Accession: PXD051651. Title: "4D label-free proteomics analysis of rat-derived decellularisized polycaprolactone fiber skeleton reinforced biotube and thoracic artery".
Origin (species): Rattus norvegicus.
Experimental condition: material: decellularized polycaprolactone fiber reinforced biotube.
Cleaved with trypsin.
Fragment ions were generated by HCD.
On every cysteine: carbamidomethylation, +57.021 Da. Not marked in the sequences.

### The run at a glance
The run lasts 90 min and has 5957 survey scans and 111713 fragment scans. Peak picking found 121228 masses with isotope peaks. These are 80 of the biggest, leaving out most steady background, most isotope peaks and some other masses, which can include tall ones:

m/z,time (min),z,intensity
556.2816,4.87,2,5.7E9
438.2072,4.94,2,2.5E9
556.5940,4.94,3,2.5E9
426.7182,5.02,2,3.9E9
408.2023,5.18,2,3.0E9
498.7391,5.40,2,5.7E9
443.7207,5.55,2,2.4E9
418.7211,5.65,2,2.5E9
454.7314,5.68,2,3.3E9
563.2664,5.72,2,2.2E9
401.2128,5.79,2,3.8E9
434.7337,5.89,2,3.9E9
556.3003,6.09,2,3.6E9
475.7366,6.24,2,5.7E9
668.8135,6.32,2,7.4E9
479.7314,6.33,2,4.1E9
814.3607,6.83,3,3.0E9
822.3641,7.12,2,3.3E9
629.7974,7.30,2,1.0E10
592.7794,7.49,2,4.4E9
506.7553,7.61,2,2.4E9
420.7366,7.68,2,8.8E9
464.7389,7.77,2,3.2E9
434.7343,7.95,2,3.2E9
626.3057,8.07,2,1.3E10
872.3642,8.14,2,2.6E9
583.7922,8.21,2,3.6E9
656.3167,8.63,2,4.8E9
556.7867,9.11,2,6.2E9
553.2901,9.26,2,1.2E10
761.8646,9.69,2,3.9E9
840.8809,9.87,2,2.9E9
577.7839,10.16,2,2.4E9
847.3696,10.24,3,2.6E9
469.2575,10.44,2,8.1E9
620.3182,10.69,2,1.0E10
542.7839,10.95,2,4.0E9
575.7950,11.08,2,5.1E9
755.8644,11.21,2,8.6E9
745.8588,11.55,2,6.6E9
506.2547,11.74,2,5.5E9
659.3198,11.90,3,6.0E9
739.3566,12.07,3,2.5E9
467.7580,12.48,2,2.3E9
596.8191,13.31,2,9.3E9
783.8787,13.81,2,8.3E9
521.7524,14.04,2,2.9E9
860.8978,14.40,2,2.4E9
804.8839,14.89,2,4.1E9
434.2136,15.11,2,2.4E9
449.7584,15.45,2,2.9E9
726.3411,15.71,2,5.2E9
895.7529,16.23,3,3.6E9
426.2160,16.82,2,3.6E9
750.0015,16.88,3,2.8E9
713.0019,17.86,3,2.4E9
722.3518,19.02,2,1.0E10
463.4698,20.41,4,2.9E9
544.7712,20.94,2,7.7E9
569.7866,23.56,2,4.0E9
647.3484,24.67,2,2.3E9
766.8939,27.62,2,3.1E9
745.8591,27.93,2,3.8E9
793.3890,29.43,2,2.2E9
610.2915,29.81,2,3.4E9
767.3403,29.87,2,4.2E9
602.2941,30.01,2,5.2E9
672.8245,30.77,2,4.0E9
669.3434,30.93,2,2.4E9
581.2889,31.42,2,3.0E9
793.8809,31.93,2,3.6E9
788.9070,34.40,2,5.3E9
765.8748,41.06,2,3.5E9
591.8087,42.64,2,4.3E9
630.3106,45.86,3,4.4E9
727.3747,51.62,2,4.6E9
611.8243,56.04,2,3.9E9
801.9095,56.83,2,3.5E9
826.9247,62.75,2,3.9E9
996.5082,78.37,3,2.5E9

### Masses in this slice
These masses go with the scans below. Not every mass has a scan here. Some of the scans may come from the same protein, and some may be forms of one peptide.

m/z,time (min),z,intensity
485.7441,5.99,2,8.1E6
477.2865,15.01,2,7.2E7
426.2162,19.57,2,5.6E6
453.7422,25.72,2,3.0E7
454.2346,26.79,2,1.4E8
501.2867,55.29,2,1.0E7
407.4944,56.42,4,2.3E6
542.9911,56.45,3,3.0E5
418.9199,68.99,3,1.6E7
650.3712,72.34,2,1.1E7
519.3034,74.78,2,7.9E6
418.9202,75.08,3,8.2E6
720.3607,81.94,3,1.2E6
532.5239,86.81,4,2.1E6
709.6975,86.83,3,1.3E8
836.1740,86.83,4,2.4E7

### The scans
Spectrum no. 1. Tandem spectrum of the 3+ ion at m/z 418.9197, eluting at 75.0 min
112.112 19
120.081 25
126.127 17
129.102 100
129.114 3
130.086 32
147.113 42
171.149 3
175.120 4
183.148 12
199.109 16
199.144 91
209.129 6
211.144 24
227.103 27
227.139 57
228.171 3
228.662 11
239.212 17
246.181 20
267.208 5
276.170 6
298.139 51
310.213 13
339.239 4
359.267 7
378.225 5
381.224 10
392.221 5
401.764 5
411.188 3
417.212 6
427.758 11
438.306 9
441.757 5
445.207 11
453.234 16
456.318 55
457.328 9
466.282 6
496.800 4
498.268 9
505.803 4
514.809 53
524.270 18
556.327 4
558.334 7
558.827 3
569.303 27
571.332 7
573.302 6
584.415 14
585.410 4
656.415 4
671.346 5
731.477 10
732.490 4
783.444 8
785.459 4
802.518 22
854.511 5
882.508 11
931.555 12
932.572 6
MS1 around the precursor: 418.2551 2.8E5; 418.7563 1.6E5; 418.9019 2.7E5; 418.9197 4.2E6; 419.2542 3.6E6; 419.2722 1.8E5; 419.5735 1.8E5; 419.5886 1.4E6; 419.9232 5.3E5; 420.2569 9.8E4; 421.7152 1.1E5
Call: (+26)-ISPEAFKPLVK
Probability: 85%
Source protein: Decorin (Dcn, Q01129)
Labelled peaks: {"112.11": "a1", "120.08": "imm F", "129.10": "y1-H2O", "130.09": "y1-NH3", "147.11": "y1", "183.15": "PL-CO internal", "199.11": "PE-CO internal", "199.14": "a2", "209.13": "b2-H2O", "211.14": "PL internal", "227.10": "PE internal", "227.14": "b2", "228.17": "y2-H2O", "228.66": "y4^2+", "246.18": "y2", "276.17": "FK internal", "298.14": "PEA internal", "310.21": "PLV internal", "339.24": "KPL internal", "359.27": "y3", "401.76": "y7^2+", "438.31": "y4-H2O", "445.21": "PEAF internal", "453.23": "b4", "456.32": "y4", "466.28": "y8^2+", "505.80": "y9-H2O^2+", "514.81": "y9^2+", "524.27": "b5", "573.30": "PEAFK internal", "584.42": "y5", "671.35": "b6", "731.48": "y6", "802.52": "y7", "931.56": "y8"}

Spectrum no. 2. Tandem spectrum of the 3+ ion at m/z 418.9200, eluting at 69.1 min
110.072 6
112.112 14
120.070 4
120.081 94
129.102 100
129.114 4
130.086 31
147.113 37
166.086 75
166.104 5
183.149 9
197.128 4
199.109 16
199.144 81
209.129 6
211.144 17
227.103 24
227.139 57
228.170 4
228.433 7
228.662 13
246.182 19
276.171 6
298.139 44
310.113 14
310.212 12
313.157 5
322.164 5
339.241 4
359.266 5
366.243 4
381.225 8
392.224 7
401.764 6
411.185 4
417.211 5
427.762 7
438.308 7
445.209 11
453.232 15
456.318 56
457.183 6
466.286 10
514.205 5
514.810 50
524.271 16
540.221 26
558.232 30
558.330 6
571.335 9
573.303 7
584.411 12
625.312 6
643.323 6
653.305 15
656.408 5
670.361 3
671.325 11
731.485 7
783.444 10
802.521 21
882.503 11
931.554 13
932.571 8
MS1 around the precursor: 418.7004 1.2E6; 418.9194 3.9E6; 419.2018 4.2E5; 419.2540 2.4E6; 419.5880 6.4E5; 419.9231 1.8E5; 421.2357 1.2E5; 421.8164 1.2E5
Same precursor as scan 1, but 6 min earlier. The peaks in common include scan 1's y4^2+, y5, y6, y7, y7^2+, y8, y8^2+ and y9^2+.
Call: (+26)-ISPEAFKPLVK
Probability: 85%
Source protein: Decorin (Dcn, Q01129)
Labelled peaks: {"112.11": "a1", "120.08": "imm F", "129.10": "y1-H2O", "130.09": "y1-NH3", "147.11": "y1", "183.15": "PL-CO internal", "199.11": "PE-CO internal", "199.14": "a2", "209.13": "b2-H2O", "211.14": "PL internal", "227.10": "PE internal", "227.14": "b2", "228.17": "y2-H2O", "228.66": "y4^2+", "246.18": "y2", "276.17": "FK internal", "298.14": "PEA internal", "310.21": "PLV internal", "339.24": "KPL internal", "359.27": "y3", "366.24": "y6^2+", "401.76": "y7^2+", "438.31": "y4-H2O", "445.21": "PEAF internal", "453.23": "b4", "456.32": "y4", "466.29": "y8^2+", "514.81": "y9^2+", "524.27": "b5", "558.33": "y10^2+", "573.30": "PEAFK internal", "584.41": "y5", "731.49": "y6", "802.52": "y7", "931.55": "y8"}

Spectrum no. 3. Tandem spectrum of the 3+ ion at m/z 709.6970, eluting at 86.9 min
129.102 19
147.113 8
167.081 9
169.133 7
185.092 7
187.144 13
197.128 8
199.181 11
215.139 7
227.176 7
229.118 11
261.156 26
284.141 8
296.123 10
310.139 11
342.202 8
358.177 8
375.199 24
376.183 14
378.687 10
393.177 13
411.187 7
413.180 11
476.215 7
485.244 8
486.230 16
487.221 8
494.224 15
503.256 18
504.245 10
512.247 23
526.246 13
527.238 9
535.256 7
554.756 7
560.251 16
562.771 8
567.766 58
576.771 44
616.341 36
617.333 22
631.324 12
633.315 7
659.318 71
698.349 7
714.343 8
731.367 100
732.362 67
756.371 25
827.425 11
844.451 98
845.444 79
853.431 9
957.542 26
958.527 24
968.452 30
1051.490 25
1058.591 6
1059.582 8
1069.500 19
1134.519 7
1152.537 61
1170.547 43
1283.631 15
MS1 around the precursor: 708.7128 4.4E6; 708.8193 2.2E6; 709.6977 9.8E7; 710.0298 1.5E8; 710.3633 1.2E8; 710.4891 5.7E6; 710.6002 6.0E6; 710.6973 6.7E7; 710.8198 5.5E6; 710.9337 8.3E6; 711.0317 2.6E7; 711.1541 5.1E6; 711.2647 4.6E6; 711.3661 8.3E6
Call: VPWEFPPDTTLLDLQNNK
Probability: 90%
Alternative assignments: PVWEFPPDTTLLDLQNNK (confidence 5%)
These differ by one swap of neighbours.
Source protein: Decorin (Dcn, Q01129)
Labelled peaks for the first candidate: {"129.10": "y1-H2O", "147.11": "y1", "169.13": "a2", "187.14": "TL-CO internal", "197.13": "b2", "199.18": "LL-CO internal", "215.14": "TL internal", "227.18": "LL internal", "229.12": "LD internal", "261.16": "y2", "284.14": "PW internal", "310.14": "PPD internal", "342.20": "LLD internal", "375.20": "y3", "411.19": "PPDT internal", "413.18": "PWE internal", "485.24": "y4-H2O", "486.23": "y4-NH3", "503.26": "y4", "512.25": "b4", "560.25": "PWEF internal", "616.34": "y5", "631.32": "a5", "659.32": "b5", "714.34": "y6-NH3", "731.37": "y6", "756.37": "b6", "827.43": "y7-NH3", "844.45": "y7", "853.43": "b7", "957.54": "y8", "968.45": "b8", "1051.49": "b9-H2O", "1058.59": "y9", "1069.50": "b9", "1152.54": "b10-H2O", "1170.55": "b10", "1283.63": "b11"}

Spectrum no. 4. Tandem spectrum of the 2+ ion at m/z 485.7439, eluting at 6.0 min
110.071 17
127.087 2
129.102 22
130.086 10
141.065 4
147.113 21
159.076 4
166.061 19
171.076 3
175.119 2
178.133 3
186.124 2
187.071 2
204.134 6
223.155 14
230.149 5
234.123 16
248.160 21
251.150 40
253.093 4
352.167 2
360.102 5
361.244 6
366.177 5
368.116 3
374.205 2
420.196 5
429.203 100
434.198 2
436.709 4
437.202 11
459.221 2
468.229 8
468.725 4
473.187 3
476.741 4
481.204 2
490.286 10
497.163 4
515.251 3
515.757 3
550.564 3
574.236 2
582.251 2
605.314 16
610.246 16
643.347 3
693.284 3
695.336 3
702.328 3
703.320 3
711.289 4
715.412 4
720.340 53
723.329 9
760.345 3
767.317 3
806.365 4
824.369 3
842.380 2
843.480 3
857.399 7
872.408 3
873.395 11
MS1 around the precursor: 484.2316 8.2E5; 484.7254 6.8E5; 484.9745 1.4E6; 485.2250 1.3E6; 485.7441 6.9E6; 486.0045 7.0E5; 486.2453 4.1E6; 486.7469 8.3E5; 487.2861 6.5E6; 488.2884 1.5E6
Call: LHDN(deam)EITK
Probability: 99%
Source protein: Decorin (Dcn, Q01129)
Labelled peaks: {"110.07": "imm H", "129.10": "y1-H2O", "130.09": "y1-NH3", "147.11": "y1", "223.16": "a2", "230.15": "y2-H2O", "248.16": "y2", "251.15": "b2", "253.09": "HD internal", "360.10": "DN(deam)E internal", "361.24": "y3", "366.18": "b3", "420.20": "y7-H2O^2+", "429.20": "y7^2+", "473.19": "DN(deam)EI internal", "476.74": "prec-H2O^2+", "481.20": "b4", "490.29": "y4", "497.16": "HDN(deam)E internal", "582.25": "a5", "605.31": "y5", "610.25": "b5", "695.34": "a6", "702.33": "y6-H2O", "703.32": "y6-NH3", "720.34": "y6", "723.33": "b6", "806.37": "b7-H2O", "857.40": "y7"}

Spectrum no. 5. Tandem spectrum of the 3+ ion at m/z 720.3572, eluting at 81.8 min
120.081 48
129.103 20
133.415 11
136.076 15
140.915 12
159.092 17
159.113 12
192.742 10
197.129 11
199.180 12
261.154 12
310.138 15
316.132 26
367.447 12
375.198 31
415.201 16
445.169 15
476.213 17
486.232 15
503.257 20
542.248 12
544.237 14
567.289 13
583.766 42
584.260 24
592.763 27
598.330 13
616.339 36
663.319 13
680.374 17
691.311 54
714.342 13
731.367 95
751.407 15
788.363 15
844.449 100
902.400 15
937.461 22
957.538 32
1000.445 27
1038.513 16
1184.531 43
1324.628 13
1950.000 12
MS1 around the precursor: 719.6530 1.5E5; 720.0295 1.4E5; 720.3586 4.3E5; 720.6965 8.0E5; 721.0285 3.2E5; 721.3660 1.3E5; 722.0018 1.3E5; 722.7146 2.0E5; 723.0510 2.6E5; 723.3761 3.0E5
Compared with scan 3, the neutral mass is about 31.98 Da heavier. Recurring here: that scan's b2, y2, y3, y4, y5, y6, y7 and y8. Shifted by that mass: scan 3's b4 to 544.24, b5 to 691.31, b6 to 788.36, b8 to 1000.45.
Call: VPW(diox)EFPPDTTLLDLQNNK
Probability: 90%
Source protein: Decorin (Dcn, Q01129)
Labelled peaks: {"120.08": "imm F", "129.10": "y1-H2O", "159.09": "imm W", "197.13": "b2", "261.15": "y2", "310.14": "PPD internal", "375.20": "y3", "415.20": "b3", "445.17": "PW(diox)E internal", "486.23": "y4-NH3", "503.26": "y4", "544.24": "b4", "616.34": "y5", "691.31": "b5", "714.34": "y6-NH3", "731.37": "y6", "788.36": "b6", "844.45": "y7", "957.54": "y8", "1000.45": "b8", "1184.53": "b10-H2O"}

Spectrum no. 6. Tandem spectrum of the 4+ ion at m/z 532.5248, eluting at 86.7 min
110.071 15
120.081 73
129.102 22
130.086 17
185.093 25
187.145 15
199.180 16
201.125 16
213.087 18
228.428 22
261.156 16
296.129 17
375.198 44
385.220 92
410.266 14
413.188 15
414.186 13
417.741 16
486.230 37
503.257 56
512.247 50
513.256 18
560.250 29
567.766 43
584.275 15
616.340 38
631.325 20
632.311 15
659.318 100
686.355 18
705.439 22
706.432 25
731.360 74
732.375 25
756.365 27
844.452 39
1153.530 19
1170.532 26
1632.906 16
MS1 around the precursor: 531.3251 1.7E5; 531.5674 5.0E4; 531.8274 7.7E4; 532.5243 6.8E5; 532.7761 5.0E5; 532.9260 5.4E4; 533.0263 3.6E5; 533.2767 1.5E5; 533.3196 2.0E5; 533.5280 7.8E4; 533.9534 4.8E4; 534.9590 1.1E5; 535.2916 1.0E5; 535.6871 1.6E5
Same neutral mass as scan 3, at another charge and at about the same time. The peaks in common include that scan's b6, b10, y2, y3, y4, y5, y6 and y7.
Call: VPWEFPPDTTLLDLQNNK
Probability: 99%
Source protein: Decorin (Dcn, Q01129)
Labelled peaks: {"120.08": "imm F", "129.10": "y1-H2O", "130.09": "y1-NH3", "185.09": "PD-CO internal", "213.09": "PD internal", "261.16": "y2", "375.20": "y3", "486.23": "y4-NH3", "503.26": "y4", "512.25": "b4", "560.25": "PWEF internal", "616.34": "y5", "631.33": "a5", "659.32": "b5", "686.36": "y12^2+", "731.36": "y6", "756.37": "b6", "844.45": "y7", "1170.53": "b10"}

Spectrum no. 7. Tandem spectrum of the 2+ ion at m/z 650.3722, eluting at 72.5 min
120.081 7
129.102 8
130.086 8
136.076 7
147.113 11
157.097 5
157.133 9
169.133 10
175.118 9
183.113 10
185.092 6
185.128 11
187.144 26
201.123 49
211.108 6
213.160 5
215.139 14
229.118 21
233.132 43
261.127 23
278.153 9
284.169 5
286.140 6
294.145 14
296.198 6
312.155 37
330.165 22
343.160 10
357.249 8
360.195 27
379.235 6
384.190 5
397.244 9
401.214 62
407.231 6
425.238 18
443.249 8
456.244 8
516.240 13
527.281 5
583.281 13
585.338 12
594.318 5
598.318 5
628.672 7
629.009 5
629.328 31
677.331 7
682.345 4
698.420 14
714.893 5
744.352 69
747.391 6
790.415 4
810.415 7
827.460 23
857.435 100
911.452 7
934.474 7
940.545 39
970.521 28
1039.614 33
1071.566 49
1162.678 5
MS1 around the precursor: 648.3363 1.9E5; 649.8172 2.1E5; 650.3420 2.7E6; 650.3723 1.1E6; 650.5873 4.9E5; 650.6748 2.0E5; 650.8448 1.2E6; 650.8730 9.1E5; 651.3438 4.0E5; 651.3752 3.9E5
Call: M(ox)IVIELGGNPLK
Probability: 99%
Source protein: Decorin (Dcn, Q01129)
Labelled peaks: {"129.10": "y1-H2O", "130.09": "y1-NH3", "147.11": "y1", "233.13": "a2", "261.13": "b2", "296.20": "b3-CH4SO", "357.25": "y3", "360.20": "b3", "585.34": "y6", "698.42": "y7", "827.46": "y8", "940.55": "y9", "1039.61": "y10"}

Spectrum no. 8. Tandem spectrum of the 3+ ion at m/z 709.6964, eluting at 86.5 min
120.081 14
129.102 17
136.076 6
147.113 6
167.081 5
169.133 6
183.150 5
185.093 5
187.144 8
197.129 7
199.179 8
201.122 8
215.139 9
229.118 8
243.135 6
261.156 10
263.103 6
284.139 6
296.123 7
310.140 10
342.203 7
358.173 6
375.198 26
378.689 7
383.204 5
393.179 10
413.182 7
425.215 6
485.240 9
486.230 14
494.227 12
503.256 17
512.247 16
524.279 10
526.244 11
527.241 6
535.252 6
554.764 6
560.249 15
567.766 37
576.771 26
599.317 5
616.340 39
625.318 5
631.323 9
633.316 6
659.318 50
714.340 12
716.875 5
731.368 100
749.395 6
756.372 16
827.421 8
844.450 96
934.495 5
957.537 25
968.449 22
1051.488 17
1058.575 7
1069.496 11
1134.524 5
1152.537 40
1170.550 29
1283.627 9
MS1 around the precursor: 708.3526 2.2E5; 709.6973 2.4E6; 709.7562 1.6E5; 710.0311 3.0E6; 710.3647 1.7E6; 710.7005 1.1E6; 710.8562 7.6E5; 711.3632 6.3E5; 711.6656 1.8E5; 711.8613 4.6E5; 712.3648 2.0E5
The same precursor as scan 3 and at about the same time. The peaks in common include scan 3's y2, y3, y4, y5, y6, y7, y8 and y9.
Call: VPWEFPPDTTLLDLQNNK
Probability: 90%
Alternative assignments: PVWEFPPDTTLLDLQNNK (confidence 5%)
These differ by one swap of neighbours.
Source protein: Decorin (Dcn, Q01129)
Labelled peaks for the first candidate: {"120.08": "imm F", "129.10": "y1-H2O", "147.11": "y1", "169.13": "a2", "187.14": "TL-CO internal", "197.13": "b2", "201.12": "LD-CO internal", "215.14": "TL internal", "229.12": "LD internal", "261.16": "y2", "284.14": "PW internal", "310.14": "PPD internal", "342.20": "LLD internal", "358.17": "y3-NH3", "375.20": "y3", "383.20": "b3", "413.18": "PWE internal", "486.23": "y4-NH3", "503.26": "y4", "512.25": "b4", "560.25": "PWEF internal", "599.32": "y5-NH3", "616.34": "y5", "625.32": "PPDTTL internal", "631.32": "a5", "659.32": "b5", "714.34": "y6-NH3", "731.37": "y6", "756.37": "b6", "827.42": "y7-NH3", "844.45": "y7", "957.54": "y8", "968.45": "b8", "1051.49": "b9-H2O", "1058.58": "y9", "1069.50": "b9", "1152.54": "b10-H2O", "1170.55": "b10", "1283.63": "b11"}

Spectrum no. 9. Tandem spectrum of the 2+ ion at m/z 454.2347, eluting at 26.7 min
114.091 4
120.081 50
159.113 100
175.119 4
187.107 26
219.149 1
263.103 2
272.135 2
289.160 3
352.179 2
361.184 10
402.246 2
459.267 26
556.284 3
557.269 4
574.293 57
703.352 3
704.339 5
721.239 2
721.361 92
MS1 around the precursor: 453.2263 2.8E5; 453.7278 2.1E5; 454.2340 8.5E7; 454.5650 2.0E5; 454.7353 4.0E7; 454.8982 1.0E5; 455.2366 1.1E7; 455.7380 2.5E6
Call: SVFN(deam)GLNR
Probability: 99%
Source protein: Decorin (Dcn, Q01129)
Labelled peaks: {"120.08": "imm F", "159.11": "a2", "175.12": "y1", "187.11": "b2", "263.10": "FN(deam) internal", "272.14": "y2-NH3", "289.16": "y2", "361.18": "y6^2+", "402.25": "y3", "459.27": "y4", "557.27": "y5-NH3", "574.29": "y5", "704.34": "y6-NH3", "721.36": "y6"}

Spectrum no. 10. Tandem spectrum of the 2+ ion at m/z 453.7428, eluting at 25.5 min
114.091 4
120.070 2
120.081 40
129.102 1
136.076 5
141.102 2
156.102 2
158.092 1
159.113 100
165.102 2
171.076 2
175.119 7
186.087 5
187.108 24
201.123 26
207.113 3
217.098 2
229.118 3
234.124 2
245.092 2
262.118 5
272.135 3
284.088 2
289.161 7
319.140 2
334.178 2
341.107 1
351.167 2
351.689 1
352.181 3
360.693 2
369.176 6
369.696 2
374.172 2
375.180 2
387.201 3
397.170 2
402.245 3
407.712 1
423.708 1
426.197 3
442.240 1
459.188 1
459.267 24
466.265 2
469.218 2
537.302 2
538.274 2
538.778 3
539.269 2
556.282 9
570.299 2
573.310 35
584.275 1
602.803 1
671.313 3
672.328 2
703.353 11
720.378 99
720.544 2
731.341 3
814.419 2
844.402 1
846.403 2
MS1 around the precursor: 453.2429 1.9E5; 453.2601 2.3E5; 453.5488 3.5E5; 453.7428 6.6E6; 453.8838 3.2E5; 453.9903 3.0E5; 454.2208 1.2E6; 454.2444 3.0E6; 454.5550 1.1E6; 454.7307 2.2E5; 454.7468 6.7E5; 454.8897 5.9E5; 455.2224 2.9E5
Against scan 9, the neutral mass is about 0.98 Da lighter. The peaks in common include scan 9's b2, y1, y2, y3 and y4. Shifted by that mass, divided by the ion's charge: that scan's y5 to 573.31, y6 to 720.38, y6^2+ to 360.69.
Call: SVFNGLNR
Probability: 99%
Source protein: Decorin (Dcn, Q01129)
Labelled peaks: {"120.08": "imm F", "158.09": "y1-NH3", "159.11": "a2", "175.12": "y1", "187.11": "b2", "234.12": "FN-CO internal", "262.12": "FN internal", "272.14": "y2-NH3", "289.16": "y2", "319.14": "FNG internal", "334.18": "b3", "352.18": "y6-NH3^2+", "360.69": "y6^2+", "402.25": "y3", "442.24": "y4-NH3", "459.27": "y4", "556.28": "y5-NH3", "573.31": "y5", "703.35": "y6-NH3", "720.38": "y6"}

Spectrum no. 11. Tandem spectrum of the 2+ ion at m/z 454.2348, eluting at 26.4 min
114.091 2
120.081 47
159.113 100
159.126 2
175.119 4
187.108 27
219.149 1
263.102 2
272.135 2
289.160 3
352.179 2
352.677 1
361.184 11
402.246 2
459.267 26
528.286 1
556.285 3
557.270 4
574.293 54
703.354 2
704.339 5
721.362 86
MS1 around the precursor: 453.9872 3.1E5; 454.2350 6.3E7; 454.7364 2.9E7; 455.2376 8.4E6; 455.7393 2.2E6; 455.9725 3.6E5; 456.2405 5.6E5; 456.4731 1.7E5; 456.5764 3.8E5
The same precursor as scan 9 and at about the same time. The peaks in common include scan 9's b2, y1, y2, y3, y4, y5, y6 and y6^2+.
Call: SVFN(deam)GLNR
Probability: 99%
Source protein: Decorin (Dcn, Q01129)
Labelled peaks: {"120.08": "imm F", "159.11": "a2", "175.12": "y1", "187.11": "b2", "263.10": "FN(deam) internal", "272.14": "y2-NH3", "289.16": "y2", "361.18": "y6^2+", "402.25": "y3", "459.27": "y4", "557.27": "y5-NH3", "574.29": "y5", "704.34": "y6-NH3", "721.36": "y6"}

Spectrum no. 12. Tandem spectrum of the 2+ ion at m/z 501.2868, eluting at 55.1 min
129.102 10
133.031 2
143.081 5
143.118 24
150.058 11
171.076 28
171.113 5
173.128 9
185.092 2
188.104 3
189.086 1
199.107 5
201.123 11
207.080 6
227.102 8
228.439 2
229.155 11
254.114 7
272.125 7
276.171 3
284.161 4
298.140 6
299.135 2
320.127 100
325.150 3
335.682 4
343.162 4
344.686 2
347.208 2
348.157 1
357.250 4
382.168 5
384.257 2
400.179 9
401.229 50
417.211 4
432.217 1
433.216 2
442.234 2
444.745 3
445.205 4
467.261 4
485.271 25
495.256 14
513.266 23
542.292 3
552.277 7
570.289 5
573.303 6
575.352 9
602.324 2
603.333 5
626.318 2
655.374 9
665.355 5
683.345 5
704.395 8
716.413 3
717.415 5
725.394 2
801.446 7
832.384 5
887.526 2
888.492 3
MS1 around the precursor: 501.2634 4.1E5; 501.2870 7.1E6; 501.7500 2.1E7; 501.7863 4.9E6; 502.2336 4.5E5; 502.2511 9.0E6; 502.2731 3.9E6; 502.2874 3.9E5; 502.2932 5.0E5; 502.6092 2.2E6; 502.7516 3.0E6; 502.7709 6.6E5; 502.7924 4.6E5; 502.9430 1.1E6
Call: ISPEAFKPL
Probability: 99%
Source protein: Decorin (Dcn, Q01129)
Labelled peaks: {"173.13": "a2", "201.12": "b2", "229.16": "y2", "298.14": "PEA internal", "347.21": "AFK internal", "348.16": "EAF internal", "357.25": "y3", "401.23": "y7^2+", "444.75": "y8^2+", "445.21": "PEAF internal", "573.30": "PEAFK internal", "575.35": "y5", "704.40": "y6", "801.45": "y7", "888.49": "y8"}

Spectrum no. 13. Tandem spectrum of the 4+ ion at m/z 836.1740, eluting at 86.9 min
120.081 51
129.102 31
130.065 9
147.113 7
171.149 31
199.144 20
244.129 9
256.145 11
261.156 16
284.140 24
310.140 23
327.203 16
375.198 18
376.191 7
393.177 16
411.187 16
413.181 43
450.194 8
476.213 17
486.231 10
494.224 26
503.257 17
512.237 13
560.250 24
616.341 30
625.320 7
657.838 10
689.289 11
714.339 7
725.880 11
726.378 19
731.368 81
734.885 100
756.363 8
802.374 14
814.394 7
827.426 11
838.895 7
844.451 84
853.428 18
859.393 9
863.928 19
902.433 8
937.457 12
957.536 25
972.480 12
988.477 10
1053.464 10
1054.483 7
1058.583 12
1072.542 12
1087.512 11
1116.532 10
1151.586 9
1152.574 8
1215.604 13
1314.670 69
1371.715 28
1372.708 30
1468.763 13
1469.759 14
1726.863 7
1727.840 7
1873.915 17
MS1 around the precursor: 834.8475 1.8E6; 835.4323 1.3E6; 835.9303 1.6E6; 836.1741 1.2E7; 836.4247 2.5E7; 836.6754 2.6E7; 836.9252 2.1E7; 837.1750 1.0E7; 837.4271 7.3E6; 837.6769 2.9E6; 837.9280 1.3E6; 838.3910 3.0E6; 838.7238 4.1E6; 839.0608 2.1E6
Compared with scan 6, this peptide measures about 1214.60 Da heavier. The peaks in common include that scan's y2, y3, y4, y5, y6 and y7. Shifted by that mass: scan 6's b5 to 1873.92 (b16 here).
Call: VVQCSDLGLDKVPWEFPPDTTLLDLQNNK
Probability: 99%
Source protein: Decorin (Dcn, Q01129)
Labelled peaks: {"120.08": "imm F", "129.10": "y1-H2O", "147.11": "y1", "171.15": "a2", "199.14": "b2", "244.13": "y2-NH3", "256.15": "PW-CO internal", "261.16": "y2", "284.14": "PW internal", "310.14": "PPD internal", "327.20": "b3", "375.20": "y3", "411.19": "PPDT internal", "413.18": "PWE internal", "486.23": "y4-NH3", "503.26": "y4", "512.24": "PPDTT internal", "560.25": "PWEF internal", "616.34": "y5", "625.32": "PPDTTL internal", "657.84": "b12^2+", "689.29": "b6", "714.34": "y6-NH3", "725.88": "y13-H2O^2+", "726.38": "y13-NH3^2+", "731.37": "y6", "734.89": "y13^2+", "802.37": "b7", "827.43": "y7-NH3", "844.45": "y7", "859.39": "b8", "863.93": "b15^2+", "937.46": "b16^2+", "957.54": "y8", "972.48": "b9", "1058.58": "y9", "1087.51": "b10", "1215.60": "b11", "1314.67": "b12", "1371.72": "y12", "1372.71": "y12 13C", "1468.76": "y13", "1469.76": "y13 13C", "1727.84": "y15-NH3", "1873.92": "b16"}

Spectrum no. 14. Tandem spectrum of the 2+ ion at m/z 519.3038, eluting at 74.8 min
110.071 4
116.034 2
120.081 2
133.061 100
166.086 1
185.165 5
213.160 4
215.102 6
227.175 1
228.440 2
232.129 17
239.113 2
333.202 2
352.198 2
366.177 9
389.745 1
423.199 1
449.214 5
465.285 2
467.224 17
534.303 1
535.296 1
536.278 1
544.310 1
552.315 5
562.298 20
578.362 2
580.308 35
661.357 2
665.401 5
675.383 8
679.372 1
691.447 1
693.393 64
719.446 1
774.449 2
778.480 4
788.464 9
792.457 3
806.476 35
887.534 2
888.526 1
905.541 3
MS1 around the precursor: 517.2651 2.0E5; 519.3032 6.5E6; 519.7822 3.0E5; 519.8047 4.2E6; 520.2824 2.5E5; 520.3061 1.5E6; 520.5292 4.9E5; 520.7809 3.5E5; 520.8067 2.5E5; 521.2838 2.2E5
Call: DLHTLILVN
Probability: 99%
Source protein: Decorin (Dcn, Q01129)
Labelled peaks: {"110.07": "imm H", "116.03": "y1-NH3", "133.06": "y1", "185.17": "LV-CO internal", "213.16": "LV internal", "215.10": "y2-NH3", "227.18": "LI internal", "232.13": "y2", "239.11": "HT internal", "352.20": "LHT internal", "366.18": "b3", "449.21": "b4-H2O", "467.22": "b4", "552.32": "a5", "562.30": "b5-H2O", "580.31": "b5", "665.40": "a6", "675.38": "b6-H2O", "693.39": "b6", "778.48": "a7", "788.46": "b7-H2O", "792.46": "y7-NH3", "806.48": "b7", "887.53": "b8-H2O", "905.54": "b8"}

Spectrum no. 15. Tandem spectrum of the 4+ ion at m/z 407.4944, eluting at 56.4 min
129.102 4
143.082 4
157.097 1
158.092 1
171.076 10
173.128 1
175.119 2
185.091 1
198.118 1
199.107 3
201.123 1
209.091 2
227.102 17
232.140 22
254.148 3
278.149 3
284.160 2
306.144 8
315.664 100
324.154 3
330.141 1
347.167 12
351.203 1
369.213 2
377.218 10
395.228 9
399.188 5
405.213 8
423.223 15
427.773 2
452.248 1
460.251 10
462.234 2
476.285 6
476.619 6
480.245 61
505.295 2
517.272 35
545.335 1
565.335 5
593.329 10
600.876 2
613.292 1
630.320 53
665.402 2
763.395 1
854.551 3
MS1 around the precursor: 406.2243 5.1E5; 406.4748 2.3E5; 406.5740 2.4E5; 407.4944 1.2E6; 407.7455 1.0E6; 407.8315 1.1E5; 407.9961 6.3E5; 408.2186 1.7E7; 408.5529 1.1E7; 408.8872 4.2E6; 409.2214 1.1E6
Call: ISPEAFKPLVKLER
Probability: 99%
Source protein: Decorin (Dcn, Q01129)
Labelled peaks: {"158.09": "y1-NH3", "173.13": "a2", "175.12": "y1", "201.12": "b2", "427.77": "y7^2+", "476.29": "y12^3+", "476.62": "y12^3+ 13C", "480.25": "b5-H2O", "505.30": "y13^3+", "545.34": "y4", "600.88": "y10^2+", "665.40": "y11^2+", "854.55": "y7"}

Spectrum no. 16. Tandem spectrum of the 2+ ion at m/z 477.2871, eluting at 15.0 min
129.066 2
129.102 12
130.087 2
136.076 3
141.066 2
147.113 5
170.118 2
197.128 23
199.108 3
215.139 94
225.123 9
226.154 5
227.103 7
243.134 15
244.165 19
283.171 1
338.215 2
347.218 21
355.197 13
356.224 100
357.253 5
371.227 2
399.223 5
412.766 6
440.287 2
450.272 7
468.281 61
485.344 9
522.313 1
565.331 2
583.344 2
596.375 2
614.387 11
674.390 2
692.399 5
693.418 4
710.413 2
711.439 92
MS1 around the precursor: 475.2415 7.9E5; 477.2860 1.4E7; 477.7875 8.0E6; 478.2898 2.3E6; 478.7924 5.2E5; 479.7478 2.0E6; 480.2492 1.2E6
Call: ELPEKLPK
Probability: 99%
Source protein: Decorin (Dcn, Q01129)
Labelled peaks: {"129.10": "y1-H2O", "130.09": "y1-NH3", "147.11": "y1", "199.11": "PE-CO internal", "215.14": "a2", "225.12": "b2-H2O", "226.15": "y2-H2O", "227.10": "PE internal", "243.13": "b2", "244.17": "y2", "347.22": "y6-H2O^2+", "355.20": "PEK internal", "356.22": "y6^2+", "357.25": "y3", "371.23": "EKL internal", "412.77": "y7^2+", "468.28": "prec-H2O^2+", "485.34": "y4", "565.33": "PEKLP internal", "596.38": "y5-H2O", "614.39": "y5", "692.40": "b6-H2O", "710.41": "b6", "711.44": "y6"}

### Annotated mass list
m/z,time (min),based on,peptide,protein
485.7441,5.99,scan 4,LHDN(deam)EITK,Dcn
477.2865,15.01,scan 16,ELPEKLPK,Dcn
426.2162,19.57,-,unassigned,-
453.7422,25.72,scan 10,SVFNGLNR,Dcn
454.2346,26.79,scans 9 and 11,SVFN(deam)GLNR,Dcn
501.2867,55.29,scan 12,ISPEAFKPL,Dcn
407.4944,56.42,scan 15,ISPEAFKPLVKLER,Dcn
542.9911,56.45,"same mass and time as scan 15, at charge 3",ISPEAFKPLVKLER,Dcn
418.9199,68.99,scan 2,(+26)-ISPEAFKPLVK,Dcn
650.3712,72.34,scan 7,M(ox)IVIELGGNPLK,Dcn
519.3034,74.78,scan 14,DLHTLILVN,Dcn
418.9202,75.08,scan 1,(+26)-ISPEAFKPLVK,Dcn
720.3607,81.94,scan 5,VPW(diox)EFPPDTTLLDLQNNK,Dcn
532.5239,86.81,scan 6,VPWEFPPDTTLLDLQNNK,Dcn
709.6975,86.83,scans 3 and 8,VPWEFPPDTTLLDLQNNK,Dcn
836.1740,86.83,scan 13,VVQCSDLGLDKVPWEFPPDTTLLDLQNNK,Dcn

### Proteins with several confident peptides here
- Scans 1, 2, 3, 4, 5, 6, 7, 8, 9, 10, 11, 12, 13, 14, 15 and 16: 10 peptides of Decorin (Dcn, Q01129). These scans cover residues 59-87, 101-109, 115-128, 138-145, 152-159 and 163-182 of its 354 residues.